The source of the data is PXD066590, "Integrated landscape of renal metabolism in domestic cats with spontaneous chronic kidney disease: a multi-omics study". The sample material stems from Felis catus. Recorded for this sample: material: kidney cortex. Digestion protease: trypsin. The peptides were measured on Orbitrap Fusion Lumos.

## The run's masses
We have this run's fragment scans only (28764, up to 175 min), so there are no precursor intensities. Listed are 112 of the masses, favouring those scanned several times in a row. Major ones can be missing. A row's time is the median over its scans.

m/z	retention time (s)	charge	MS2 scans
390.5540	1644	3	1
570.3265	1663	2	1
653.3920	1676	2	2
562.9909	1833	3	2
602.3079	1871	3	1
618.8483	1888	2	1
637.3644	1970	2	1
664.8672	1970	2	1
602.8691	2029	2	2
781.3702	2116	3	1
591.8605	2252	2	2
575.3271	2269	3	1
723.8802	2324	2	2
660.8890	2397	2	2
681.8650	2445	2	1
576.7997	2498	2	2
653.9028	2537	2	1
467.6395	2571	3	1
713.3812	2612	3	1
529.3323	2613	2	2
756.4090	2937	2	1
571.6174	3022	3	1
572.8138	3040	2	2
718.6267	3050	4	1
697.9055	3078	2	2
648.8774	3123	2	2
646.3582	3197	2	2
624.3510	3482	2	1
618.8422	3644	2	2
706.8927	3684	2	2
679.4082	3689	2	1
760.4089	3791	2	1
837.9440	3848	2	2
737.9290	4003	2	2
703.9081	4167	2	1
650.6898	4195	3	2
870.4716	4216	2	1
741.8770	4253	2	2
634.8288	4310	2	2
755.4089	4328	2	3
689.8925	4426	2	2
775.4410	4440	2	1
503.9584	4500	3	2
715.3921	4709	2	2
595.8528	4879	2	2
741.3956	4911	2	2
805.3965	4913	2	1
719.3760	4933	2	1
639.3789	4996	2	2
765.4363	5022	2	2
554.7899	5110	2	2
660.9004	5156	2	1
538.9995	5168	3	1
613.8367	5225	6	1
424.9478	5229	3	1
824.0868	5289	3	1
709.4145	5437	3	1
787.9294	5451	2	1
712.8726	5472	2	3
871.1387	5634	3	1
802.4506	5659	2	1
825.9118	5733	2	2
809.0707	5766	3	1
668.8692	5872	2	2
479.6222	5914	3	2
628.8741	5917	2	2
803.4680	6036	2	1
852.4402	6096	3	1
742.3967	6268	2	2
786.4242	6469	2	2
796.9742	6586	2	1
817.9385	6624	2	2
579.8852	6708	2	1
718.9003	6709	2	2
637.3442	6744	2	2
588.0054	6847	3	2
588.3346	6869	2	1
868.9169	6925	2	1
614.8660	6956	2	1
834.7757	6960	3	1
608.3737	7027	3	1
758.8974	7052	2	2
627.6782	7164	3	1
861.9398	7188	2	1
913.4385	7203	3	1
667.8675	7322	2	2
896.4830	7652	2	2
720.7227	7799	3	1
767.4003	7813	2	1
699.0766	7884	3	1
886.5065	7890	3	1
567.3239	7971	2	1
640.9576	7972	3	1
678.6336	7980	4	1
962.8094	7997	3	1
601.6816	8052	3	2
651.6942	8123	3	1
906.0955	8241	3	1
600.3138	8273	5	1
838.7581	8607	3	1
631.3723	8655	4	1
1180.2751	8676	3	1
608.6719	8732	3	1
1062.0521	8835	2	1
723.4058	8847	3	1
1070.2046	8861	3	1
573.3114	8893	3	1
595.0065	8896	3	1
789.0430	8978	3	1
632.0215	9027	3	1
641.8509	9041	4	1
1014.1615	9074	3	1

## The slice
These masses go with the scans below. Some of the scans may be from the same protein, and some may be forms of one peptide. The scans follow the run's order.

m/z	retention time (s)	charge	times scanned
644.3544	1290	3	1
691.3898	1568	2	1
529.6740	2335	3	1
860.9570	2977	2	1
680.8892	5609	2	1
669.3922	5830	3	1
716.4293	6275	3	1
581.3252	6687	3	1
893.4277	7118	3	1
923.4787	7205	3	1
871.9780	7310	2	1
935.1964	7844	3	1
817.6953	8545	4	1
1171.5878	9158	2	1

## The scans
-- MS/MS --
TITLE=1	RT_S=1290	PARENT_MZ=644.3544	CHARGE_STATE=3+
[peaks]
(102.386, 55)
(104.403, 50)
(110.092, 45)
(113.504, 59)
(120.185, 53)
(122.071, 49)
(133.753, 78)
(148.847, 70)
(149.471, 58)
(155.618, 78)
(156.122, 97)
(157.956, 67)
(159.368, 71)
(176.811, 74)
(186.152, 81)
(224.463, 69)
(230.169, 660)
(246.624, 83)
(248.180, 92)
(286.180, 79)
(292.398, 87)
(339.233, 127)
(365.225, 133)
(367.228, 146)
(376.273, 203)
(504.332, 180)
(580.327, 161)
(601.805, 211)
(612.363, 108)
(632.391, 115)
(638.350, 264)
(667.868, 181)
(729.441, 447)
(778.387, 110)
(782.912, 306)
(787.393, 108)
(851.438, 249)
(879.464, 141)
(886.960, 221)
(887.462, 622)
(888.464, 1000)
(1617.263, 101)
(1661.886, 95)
Suggested sequence: (tmt)-HTENTFSRPGAGAK(tmt)
Conf.: good, 90%
Next best: none
Explained peaks: 376.273 is y1; 504.332 is y3; 632.391 is y5; 729.441 is y6; 365.225 is y6^2; 667.868 is y11^2; 782.912 is y13^2; 367.228 is b1; 601.805 is b8^2; 778.387 is b13^2; 339.233 is a1; 638.350 is parent-18^3; 230.169 is whole tag

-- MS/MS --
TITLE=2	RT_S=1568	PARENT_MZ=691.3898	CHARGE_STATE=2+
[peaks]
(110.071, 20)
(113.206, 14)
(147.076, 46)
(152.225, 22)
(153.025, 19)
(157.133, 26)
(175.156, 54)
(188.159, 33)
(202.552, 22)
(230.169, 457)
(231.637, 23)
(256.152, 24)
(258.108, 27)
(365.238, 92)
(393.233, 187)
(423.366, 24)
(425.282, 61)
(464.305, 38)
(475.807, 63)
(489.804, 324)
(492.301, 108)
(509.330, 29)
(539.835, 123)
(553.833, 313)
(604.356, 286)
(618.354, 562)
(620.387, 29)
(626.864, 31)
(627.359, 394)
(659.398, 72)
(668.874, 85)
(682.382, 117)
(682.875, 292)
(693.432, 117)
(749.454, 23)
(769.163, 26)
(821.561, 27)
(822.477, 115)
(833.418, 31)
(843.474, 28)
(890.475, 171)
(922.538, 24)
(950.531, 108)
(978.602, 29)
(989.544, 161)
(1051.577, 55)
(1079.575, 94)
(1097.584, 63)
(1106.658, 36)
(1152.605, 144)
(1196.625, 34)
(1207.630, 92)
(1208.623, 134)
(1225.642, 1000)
Suggested sequence: (tmt)-YVK(tmt)EQEQ
Conf.: good, 95%
Next best: none
Explained peaks: 147.076 is y1; 890.475 is y5; 989.544 is y6; 393.233 is b1; 492.301 is b2; 978.602 is b4; 489.804 is b4^2; 1106.658 is b5; 553.833 is b5^2; 618.354 is b6^2; 258.108 is y2-18; 365.238 is a1; 464.305 is a2; 821.561 is a3; 682.382 is parent-18^2; 682.875 is parent-17^2; 230.169 is whole tag

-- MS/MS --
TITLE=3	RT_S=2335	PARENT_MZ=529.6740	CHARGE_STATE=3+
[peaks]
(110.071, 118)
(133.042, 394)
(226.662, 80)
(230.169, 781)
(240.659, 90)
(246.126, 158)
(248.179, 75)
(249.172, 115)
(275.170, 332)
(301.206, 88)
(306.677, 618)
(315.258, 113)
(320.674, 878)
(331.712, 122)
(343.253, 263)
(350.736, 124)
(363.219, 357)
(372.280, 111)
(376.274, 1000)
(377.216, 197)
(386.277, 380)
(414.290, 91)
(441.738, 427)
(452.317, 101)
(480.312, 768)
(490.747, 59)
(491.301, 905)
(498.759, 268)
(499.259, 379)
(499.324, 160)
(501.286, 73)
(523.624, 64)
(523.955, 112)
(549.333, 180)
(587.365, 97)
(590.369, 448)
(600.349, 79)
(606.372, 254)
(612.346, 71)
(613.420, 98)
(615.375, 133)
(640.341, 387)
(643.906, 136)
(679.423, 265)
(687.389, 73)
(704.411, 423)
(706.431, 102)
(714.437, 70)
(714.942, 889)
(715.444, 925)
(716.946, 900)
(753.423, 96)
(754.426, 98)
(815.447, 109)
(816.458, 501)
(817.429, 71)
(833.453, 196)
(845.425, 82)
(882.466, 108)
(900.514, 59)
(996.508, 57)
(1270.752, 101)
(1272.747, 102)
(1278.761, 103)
Suggested sequence: (tmt)-ALK(tmt)PEVDK(tmt)
Conf.: firm, 99%
Next best: none
Explained peaks: 376.274 is y1; 491.301 is y2; 590.369 is y3; 816.458 is y5; 587.365 is y6^2; 643.906 is y7^2; 301.206 is b1; 414.290 is b2; 386.277 is b3^2; 499.324 is b5^2; 606.372 is b7^2; 230.169 is whole tag

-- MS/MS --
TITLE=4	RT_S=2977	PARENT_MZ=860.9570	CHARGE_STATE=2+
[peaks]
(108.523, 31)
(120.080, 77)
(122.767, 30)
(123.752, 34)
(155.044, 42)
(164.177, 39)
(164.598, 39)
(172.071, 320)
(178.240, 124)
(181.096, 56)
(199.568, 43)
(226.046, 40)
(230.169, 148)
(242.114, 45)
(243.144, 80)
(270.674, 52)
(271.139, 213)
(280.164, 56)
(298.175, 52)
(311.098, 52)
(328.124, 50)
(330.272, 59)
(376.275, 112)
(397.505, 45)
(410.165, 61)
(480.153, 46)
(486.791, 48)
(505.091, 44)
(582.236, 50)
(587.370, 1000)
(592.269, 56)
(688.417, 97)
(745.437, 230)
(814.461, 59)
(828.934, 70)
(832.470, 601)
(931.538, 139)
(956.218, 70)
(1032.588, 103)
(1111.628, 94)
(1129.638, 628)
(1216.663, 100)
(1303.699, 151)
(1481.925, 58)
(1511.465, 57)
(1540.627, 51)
Suggested sequence: GNVFSSPTVSGTPNK(tmt)
Conf.: firm, 99%
Next best: none
Explained peaks: 376.275 is y1; 587.370 is y3; 688.417 is y4; 745.437 is y5; 832.470 is y6; 931.538 is y7; 1032.588 is y8; 1129.638 is y9; 1216.663 is y10; 1303.699 is y11; 172.071 is b2; 271.139 is b3; 592.269 is b6; 814.461 is y6-18; 1111.628 is y9-18; 155.044 is b2-17; 243.144 is a3; 280.164 is internal-PTV-18; 298.175 is internal-PTV; 120.080 is immonium F; 230.169 is whole tag

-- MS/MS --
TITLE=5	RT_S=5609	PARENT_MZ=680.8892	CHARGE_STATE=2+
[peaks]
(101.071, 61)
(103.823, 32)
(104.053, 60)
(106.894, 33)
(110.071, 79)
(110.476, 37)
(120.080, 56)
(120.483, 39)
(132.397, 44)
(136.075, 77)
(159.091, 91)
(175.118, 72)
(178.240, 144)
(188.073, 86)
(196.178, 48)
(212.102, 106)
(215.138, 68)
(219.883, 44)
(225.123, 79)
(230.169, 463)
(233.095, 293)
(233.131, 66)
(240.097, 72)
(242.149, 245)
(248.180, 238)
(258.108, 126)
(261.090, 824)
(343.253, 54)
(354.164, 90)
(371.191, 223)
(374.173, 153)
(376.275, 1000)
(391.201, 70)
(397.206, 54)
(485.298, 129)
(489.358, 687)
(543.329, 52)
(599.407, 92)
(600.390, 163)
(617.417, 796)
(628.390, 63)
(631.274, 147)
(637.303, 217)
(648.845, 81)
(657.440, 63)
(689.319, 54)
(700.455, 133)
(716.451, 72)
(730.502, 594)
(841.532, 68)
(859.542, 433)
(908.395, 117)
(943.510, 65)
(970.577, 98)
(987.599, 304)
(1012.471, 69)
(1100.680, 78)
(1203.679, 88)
Suggested sequence: MEIQEIQLK(tmt)
Conf.: tentative, 50%
Next best: MELQEIQLK(tmt), tentative, 50%
The sequence fits with Ile and with Leu.
Explained peaks under the best match: 376.275 is y1; 489.358 is y2; 617.417 is y3; 730.502 is y4; 859.542 is y5; 987.599 is y6; 1100.680 is y7; 261.090 is b2; 374.173 is b3; 631.274 is b5; 599.407 is y3-18; 600.390 is y3-17; 841.532 is y5-18; 970.577 is y6-17; 485.298 is y6-18^2; 233.095 is a2; 240.097 is internal-QE-18; 242.149 is internal-IQ; 258.108 is internal-QE; 371.191 is internal-EIQ; 101.071 is immonium Q; 104.053 is immonium M; 230.169 is whole tag

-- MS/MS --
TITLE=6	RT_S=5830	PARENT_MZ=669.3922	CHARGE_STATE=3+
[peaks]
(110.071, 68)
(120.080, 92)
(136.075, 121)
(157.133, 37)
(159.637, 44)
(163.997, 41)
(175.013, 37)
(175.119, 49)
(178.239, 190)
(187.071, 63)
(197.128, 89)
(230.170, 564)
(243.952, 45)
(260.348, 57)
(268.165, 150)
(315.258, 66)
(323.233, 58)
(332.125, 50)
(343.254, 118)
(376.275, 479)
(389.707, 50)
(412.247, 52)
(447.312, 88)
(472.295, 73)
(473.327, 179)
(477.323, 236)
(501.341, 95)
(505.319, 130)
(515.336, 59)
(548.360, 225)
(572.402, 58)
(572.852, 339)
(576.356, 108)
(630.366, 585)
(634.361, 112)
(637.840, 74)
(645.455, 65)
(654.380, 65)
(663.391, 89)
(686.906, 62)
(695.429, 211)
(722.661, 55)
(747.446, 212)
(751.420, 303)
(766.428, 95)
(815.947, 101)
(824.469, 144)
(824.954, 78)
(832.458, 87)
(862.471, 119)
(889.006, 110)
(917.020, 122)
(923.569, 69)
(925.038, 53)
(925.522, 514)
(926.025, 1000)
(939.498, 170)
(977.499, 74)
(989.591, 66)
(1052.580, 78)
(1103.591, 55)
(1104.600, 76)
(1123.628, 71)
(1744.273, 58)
Suggested sequence: (tmt)-LEK(tmt)SIDDLEEK(tmt)
Conf.: firm, 99%
Next best: none
Explained peaks: 376.275 is y1; 505.319 is y2; 634.361 is y3; 747.446 is y4; 862.471 is y5; 977.499 is y6; 832.458 is y10^2; 343.254 is b1; 472.295 is b2; 515.336 is b5^2; 572.852 is b6^2; 630.366 is b7^2; 686.906 is b8^2; 751.420 is b9^2; 815.947 is b10^2; 315.258 is a1; 663.391 is parent-18^3; 230.170 is whole tag

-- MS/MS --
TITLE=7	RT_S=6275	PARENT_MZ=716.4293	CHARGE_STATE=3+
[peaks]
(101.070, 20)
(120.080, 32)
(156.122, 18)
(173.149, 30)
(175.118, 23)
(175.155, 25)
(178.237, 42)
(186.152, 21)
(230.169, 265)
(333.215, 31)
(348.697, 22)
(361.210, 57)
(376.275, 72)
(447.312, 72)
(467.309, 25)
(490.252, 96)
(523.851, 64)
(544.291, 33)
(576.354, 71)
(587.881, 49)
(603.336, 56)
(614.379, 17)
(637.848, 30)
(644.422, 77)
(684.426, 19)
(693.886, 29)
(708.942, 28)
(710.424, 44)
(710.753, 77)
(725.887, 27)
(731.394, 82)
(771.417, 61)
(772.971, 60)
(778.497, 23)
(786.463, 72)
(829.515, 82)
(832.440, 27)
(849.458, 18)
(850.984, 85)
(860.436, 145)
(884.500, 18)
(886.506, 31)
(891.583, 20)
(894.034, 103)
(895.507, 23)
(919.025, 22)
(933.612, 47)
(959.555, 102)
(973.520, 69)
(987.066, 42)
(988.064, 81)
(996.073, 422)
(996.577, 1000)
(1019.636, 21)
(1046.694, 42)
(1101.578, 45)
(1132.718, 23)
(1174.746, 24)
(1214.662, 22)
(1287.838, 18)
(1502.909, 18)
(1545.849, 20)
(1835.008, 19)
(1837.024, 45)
Suggested sequence: (tmt)-MEIQEIQLK(tmt)EAK(tmt)
Conf.: tentative, 50%
Next best: (tmt)-MELQEIQLK(tmt)EAK(tmt), tentative, 50%
The sequence fits with Ile and with Leu.
Explained peaks under the best match: 376.275 is y1; 447.312 is y2; 576.354 is y3; 933.612 is y4; 467.309 is y4^2; 1046.694 is y5; 523.851 is y5^2; 1174.746 is y6; 587.881 is y6^2; 1287.838 is y7; 644.422 is y7^2; 708.942 is y8^2; 772.971 is y9^2; 829.515 is y10^2; 894.034 is y11^2; 361.210 is b1; 490.252 is b2; 603.336 is b3; 731.394 is b4; 860.436 is b5; 973.520 is b6; 1101.578 is b7; 1214.662 is b8; 786.463 is b9^2; 850.984 is b10^2; 886.506 is b11^2; 333.215 is a1; 832.440 is a5; 710.424 is parent-18^3; 710.753 is parent-17^3; 101.070 is immonium Q; 230.169 is whole tag

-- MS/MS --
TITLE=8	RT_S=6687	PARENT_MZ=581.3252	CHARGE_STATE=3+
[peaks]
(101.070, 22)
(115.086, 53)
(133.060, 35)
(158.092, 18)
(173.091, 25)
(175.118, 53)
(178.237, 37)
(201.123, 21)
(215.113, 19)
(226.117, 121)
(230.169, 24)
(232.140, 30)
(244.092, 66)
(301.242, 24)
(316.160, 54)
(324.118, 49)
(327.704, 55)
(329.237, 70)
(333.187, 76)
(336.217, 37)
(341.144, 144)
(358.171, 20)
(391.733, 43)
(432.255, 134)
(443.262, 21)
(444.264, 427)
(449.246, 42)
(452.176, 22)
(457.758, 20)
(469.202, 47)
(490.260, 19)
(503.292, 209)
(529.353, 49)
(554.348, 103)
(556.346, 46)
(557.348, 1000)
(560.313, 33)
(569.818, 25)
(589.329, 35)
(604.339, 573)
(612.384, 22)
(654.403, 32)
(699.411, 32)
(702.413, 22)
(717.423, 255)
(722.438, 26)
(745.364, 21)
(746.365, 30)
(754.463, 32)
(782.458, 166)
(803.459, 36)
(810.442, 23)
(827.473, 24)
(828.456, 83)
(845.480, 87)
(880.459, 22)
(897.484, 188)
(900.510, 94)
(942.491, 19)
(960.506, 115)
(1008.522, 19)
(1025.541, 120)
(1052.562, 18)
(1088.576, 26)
Suggested sequence: (tmt)-VDLPQDQLTAVTGR
Conf.: firm, 99%
Next best: none
Explained peaks: 175.118 is y1; 232.140 is y2; 333.187 is y3; 432.255 is y4; 503.292 is y5; 604.339 is y6; 717.423 is y7; 845.480 is y8; 960.506 is y9; 329.237 is b1; 444.264 is b2; 557.348 is b3; 654.403 is b4; 782.458 is b5; 897.484 is b6; 1025.541 is b7; 158.092 is y1-17; 215.113 is y2-17; 316.160 is y3-17; 699.411 is y7-18; 827.473 is y8-18; 828.456 is y8-17; 942.491 is y9-18; 880.459 is b6-17; 1008.522 is b7-17; 301.242 is a1; 529.353 is a3; 754.463 is a5; 173.091 is internal-TA; 201.123 is internal-VT; 226.117 is internal-PQ; 244.092 is internal-QD; 341.144 is internal-PQD; 469.202 is internal-PQDQ; 101.070 is immonium Q; 230.169 is whole tag

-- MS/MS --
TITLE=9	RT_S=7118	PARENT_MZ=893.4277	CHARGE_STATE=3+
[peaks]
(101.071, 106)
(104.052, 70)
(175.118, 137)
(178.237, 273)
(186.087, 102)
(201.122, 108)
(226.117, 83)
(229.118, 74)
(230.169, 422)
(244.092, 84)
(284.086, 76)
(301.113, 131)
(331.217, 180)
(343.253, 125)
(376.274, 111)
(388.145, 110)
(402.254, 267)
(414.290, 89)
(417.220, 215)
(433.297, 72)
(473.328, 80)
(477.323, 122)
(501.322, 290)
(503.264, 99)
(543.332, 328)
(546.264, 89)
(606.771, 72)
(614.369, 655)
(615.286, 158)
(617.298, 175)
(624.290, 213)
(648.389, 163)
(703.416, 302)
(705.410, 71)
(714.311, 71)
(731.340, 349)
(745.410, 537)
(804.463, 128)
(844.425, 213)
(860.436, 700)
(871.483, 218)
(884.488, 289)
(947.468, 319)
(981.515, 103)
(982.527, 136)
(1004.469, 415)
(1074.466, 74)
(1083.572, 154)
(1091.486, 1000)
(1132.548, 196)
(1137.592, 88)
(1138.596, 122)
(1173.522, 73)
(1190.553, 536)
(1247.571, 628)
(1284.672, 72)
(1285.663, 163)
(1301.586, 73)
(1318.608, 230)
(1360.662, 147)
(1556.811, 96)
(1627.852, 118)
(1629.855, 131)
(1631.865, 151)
Suggested sequence: (tmt)-LAEAMDSGQDLQVSC(cam)LNAEQNR
Conf.: firm, 99%
Next best: none
Explained peaks: 175.118 is y1; 417.220 is y3; 546.264 is y4; 617.298 is y5; 731.340 is y6; 844.425 is y7; 1091.486 is y9; 1190.553 is y10; 1318.608 is y11; 343.253 is b1; 414.290 is b2; 543.332 is b3; 614.369 is b4; 745.410 is b5; 860.436 is b6; 947.468 is b7; 1132.548 is b9; 1247.571 is b10; 1360.662 is b11; 714.311 is y6-17; 1074.466 is y9-17; 1173.522 is y10-17; 1301.586 is y11-17; 186.087 is internal-GQ; 201.122 is internal-DL-28; 229.118 is internal-DL; 244.092 is internal-QD; 301.113 is internal-GQD; 388.145 is internal-DSGQ; 101.071 is immonium Q; 104.052 is immonium M; 230.169 is whole tag

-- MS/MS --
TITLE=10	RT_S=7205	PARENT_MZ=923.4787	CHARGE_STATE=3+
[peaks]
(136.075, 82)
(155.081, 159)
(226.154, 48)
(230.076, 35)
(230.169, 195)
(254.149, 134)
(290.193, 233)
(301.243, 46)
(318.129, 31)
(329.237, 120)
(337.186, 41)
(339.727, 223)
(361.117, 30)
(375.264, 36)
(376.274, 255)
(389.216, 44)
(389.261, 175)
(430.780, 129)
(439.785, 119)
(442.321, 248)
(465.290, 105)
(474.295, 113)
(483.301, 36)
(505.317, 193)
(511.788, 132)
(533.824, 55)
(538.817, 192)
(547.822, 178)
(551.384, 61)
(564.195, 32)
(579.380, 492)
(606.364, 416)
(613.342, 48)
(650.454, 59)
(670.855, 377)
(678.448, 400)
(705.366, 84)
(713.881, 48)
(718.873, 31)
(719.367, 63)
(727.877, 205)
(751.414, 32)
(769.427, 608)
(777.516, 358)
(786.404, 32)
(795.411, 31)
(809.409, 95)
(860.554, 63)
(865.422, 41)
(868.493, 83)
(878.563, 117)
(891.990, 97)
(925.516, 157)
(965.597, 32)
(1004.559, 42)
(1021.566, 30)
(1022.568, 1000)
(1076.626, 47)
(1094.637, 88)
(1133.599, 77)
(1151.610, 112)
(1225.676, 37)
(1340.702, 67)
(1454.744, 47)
Suggested sequence: (tmt)-VIHVVTSEMDNYEPGVYTEK(tmt)
Conf.: firm, 99%
Next best: none
Explained peaks: 376.274 is y1; 505.317 is y2; 606.364 is y3; 769.427 is y4; 868.493 is y5; 925.516 is y6; 1022.568 is y7; 511.788 is y7^2; 1151.610 is y8; 329.237 is b1; 442.321 is b2; 579.380 is b3; 290.193 is b3^2; 678.448 is b4; 339.727 is b4^2; 777.516 is b5; 389.261 is b5^2; 878.563 is b6; 439.785 is b6^2; 965.597 is b7; 483.301 is b7^2; 1094.637 is b8; 547.822 is b8^2; 1225.676 is b9; 613.342 is b9^2; 1340.702 is b10; 670.855 is b10^2; 1454.744 is b11; 727.877 is b11^2; 809.409 is b12^2; 751.414 is y4-18; 1004.559 is y7-18; 1133.599 is y8-18; 860.554 is b6-18; 430.780 is b6-18^2; 474.295 is b7-18^2; 1076.626 is b8-18; 538.817 is b8-18^2; 718.873 is b11-18^2; 719.367 is b11-17^2; 865.422 is b13-17^2; 301.243 is a1; 551.384 is a3; 650.454 is a4; 155.081 is internal-PG; 230.076 is internal-DN; 254.149 is internal-PGV; 318.129 is internal-TSE; 361.117 is internal-MDN; 136.075 is immonium Y; 230.169 is whole tag

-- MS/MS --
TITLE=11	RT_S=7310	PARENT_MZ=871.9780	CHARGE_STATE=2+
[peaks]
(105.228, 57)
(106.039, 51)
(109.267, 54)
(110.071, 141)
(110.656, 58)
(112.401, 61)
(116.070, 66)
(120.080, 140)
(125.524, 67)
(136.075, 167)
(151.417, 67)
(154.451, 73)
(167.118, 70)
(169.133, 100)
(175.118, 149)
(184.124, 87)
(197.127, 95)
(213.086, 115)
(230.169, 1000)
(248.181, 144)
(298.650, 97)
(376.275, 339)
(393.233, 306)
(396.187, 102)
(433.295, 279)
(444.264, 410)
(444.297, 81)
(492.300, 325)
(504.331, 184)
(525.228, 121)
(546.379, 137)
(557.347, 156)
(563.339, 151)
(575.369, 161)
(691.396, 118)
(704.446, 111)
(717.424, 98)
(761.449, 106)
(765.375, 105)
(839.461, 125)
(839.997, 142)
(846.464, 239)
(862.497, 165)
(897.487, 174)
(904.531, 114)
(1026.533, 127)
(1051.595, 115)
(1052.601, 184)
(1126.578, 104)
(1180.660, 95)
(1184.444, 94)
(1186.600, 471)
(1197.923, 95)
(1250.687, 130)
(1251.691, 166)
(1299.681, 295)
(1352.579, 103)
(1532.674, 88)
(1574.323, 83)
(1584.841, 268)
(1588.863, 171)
Compared with scan 8, the neutral mass is about 0.99 Da heavier. Shared peaks include that scan's b2, b3, b6, y1 and y7. Moved by the same mass: that scan's b7 to 1026.533, y8 to 846.464.
Suggested sequence: (tmt)-VDLPQDQ(deam)LTAVTGR
Conf.: fair, 70%
Next best: another sequence or form, speculative, 30%
Explained peaks: 175.118 is y1; 717.424 is y7; 846.464 is y8; 1186.600 is y11; 1299.681 is y12; 444.264 is b2; 557.347 is b3; 897.487 is b6; 1026.533 is b7; 230.169 is whole tag

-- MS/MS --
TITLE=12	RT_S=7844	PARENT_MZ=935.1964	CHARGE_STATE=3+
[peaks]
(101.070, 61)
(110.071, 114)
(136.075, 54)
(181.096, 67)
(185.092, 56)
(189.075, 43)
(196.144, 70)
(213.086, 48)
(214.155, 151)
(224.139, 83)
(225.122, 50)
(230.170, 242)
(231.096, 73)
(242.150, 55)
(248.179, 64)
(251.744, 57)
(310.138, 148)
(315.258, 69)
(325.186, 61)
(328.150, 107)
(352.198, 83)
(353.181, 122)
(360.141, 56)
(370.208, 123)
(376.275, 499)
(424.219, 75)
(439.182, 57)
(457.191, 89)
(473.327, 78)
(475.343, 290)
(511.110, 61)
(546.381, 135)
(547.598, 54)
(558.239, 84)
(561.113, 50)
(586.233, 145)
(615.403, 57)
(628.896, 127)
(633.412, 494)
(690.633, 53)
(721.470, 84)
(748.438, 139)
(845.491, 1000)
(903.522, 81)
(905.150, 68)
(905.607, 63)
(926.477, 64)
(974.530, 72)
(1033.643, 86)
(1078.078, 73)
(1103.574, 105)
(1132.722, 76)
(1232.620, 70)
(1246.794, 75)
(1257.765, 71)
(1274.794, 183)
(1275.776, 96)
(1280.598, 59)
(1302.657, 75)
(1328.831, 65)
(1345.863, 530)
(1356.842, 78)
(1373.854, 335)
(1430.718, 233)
Suggested sequence: QLQALGLRPLLAVPTEEEPDSAVK(tmt)
Conf.: firm, 99%
Next best: none
Explained peaks: 376.275 is y1; 475.343 is y2; 546.381 is y3; 633.412 is y4; 748.438 is y5; 845.491 is y6; 974.530 is y7; 1103.574 is y8; 1232.620 is y9; 1430.718 is y11; 242.150 is b2; 370.208 is b3; 1274.794 is b12; 1373.854 is b13; 615.403 is y4-18; 224.139 is b2-18; 225.122 is b2-17; 352.198 is b3-18; 353.181 is b3-17; 424.219 is b4-17; 1257.765 is b12-17; 628.896 is b12-18^2; 1356.842 is b13-17; 101.070 is a1; 214.155 is a2; 1246.794 is a12; 1345.863 is a13; 185.092 is internal-PD-28; 213.086 is internal-PD; 231.096 is internal-TE; 310.138 is internal-PTE-18; 328.150 is internal-PTE; 360.141 is internal-TEE; 457.191 is internal-PTEE; 586.233 is internal-PTEEE; 230.170 is whole tag

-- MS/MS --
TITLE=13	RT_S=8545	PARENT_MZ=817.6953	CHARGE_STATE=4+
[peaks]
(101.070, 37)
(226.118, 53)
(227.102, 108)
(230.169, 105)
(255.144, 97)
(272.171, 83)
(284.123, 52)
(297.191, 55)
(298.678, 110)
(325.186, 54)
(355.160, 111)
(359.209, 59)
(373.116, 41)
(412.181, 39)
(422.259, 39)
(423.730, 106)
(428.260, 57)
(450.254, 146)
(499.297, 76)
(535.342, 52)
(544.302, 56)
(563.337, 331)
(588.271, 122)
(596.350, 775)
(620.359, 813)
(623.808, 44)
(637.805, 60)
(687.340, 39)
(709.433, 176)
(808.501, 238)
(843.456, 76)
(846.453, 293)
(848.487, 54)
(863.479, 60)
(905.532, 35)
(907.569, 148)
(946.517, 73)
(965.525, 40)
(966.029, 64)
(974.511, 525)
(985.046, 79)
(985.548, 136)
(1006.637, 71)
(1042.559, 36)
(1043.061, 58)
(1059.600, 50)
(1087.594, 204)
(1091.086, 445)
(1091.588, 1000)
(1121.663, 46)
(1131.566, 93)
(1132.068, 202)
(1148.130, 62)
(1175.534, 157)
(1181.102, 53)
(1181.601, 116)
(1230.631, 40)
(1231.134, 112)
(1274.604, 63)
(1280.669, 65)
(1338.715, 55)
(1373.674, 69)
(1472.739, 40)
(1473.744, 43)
Suggested sequence: (tmt)-GYLGPEQLPDC(cam)LK(tmt)GC(cam)DVVVIPAGVPR
Conf.: firm, 99%
Next best: none
Explained peaks: 272.171 is y2; 428.260 is y4; 499.297 is y5; 596.350 is y6; 298.678 is y6^2; 709.433 is y7; 808.501 is y8; 907.569 is y9; 1006.637 is y10; 1121.663 is y11; 1338.715 is y13; 848.487 is y14^2; 985.046 is y16^2; 1042.559 is y17^2; 1091.086 is y18^2; 450.254 is b2; 563.337 is b3; 620.359 is b4; 846.453 is b6; 974.511 is b7; 1087.594 is b8; 965.525 is b13^2; 1131.566 is b16^2; 1181.102 is b17^2; 1230.631 is b18^2; 255.144 is y2-17; 422.259 is a2; 535.342 is a3; 946.517 is a7; 1059.600 is a8; 226.118 is internal-PAG; 227.102 is internal-PE; 284.123 is internal-GPE; 325.186 is internal-PAGV; 355.160 is internal-PEQ; 373.116 is internal-PDC(cam); 412.181 is internal-GPEQ; 843.456 is internal-PDC(cam)LK(tmt); 101.070 is immonium Q; 230.169 is whole tag; 966.029 is b13^2 iso1; 985.548 is y16^2 iso1; 1043.061 is y17^2 iso1; 1091.588 is y18^2 iso1; 1132.068 is b16^2 iso1; 1181.601 is b17^2 iso1; 1231.134 is b18^2 iso1

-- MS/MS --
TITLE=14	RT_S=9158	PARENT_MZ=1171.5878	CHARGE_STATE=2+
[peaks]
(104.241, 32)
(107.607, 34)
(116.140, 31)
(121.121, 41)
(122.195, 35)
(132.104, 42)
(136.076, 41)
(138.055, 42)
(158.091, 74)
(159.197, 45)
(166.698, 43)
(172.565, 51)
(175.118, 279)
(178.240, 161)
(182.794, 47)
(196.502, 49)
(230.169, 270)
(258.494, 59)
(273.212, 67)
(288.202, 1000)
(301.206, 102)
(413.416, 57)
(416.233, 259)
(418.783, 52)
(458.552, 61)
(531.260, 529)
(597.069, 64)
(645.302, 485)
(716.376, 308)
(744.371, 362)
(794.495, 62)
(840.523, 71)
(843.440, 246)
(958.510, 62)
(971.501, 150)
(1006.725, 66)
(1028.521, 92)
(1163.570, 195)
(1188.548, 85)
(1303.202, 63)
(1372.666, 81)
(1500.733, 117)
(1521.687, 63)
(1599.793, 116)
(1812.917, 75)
Suggested sequence: (tmt)-ADDNVVQGC(cam)FSQLLYDIR
Conf.: firm, 99%
Next best: none
Explained peaks: 175.118 is y1; 288.202 is y2; 301.206 is b1; 416.233 is b2; 531.260 is b3; 645.302 is b4; 744.371 is b5; 843.440 is b6; 971.501 is b7; 1028.521 is b8; 1188.548 is b9; 158.091 is y1-17; 273.212 is a1; 716.376 is a5; 136.076 is immonium Y; 230.169 is whole tag

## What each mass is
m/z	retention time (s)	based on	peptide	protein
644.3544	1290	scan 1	(tmt)-HTENTFSRPGAGAK(tmt)	CALD1
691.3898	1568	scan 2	(tmt)-YVK(tmt)EQEQ	MICOS complex subunit MIC10 (A0ABI7ZIM1)
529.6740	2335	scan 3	(tmt)-ALK(tmt)PEVDK(tmt)	CTNNA1
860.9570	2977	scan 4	GNVFSSPTVSGTPNK(tmt)	CALD1
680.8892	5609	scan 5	MEIQEIQLK(tmt) (I or L uncertain)	TPM1
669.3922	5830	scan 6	(tmt)-LEK(tmt)SIDDLEEK(tmt)	TPM1
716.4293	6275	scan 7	(tmt)-MEIQEIQLK(tmt)EAK(tmt) (I or L uncertain)	TPM1
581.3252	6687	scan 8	(tmt)-VDLPQDQLTAVTGR	MDH2
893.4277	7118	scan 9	(tmt)-LAEAMDSGQDLQVSC(cam)LNAEQNR	PRODH2
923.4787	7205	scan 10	(tmt)-VIHVVTSEMDNYEPGVYTEK(tmt)	CTNNA1
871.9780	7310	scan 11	(tmt)-VDLPQDQ(deam)LTAVTGR (uncertain)	MDH2, if the peptide is right
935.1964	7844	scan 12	QLQALGLRPLLAVPTEEEPDSAVK(tmt)	PRODH2
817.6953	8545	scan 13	(tmt)-GYLGPEQLPDC(cam)LK(tmt)GC(cam)DVVVIPAGVPR	MDH2
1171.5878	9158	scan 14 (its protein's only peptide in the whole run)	(tmt)-ADDNVVQGC(cam)FSQLLYDIR	TSPAN1 (rests on one peptide)

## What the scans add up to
- Scans 1 and 4: 2 peptides of Caldesmon 1 (CALD1, A0ABI7WW06). These scans cover residues 456-469 and 671-685 of its 786 residues.
- Scans 3 and 10: 2 peptides of Catenin alpha 1 (CTNNA1, A0ABI7ZCV9). These scans cover residues 179-186 and 574-593 of its 928 residues.
- Scans 5 and 7: 2 peptides of Tropomyosin 1 (TPM1, A0ABI7YWB5). These scans cover residues 183-194 of its 336 residues.
- Scans 8 and 13: 2 peptides of Malate dehydrogenase, mitochondrial (MDH2, K0J107). These scans cover residues 79-104 and 216-229 of its 338 residues. Scan 11 may belong here too.
- Scans 9 and 12: 2 peptides of Proline dehydrogenase (PRODH2, A0ABI7WY15). These scans cover residues 100-123 and 192-213 of its 461 residues.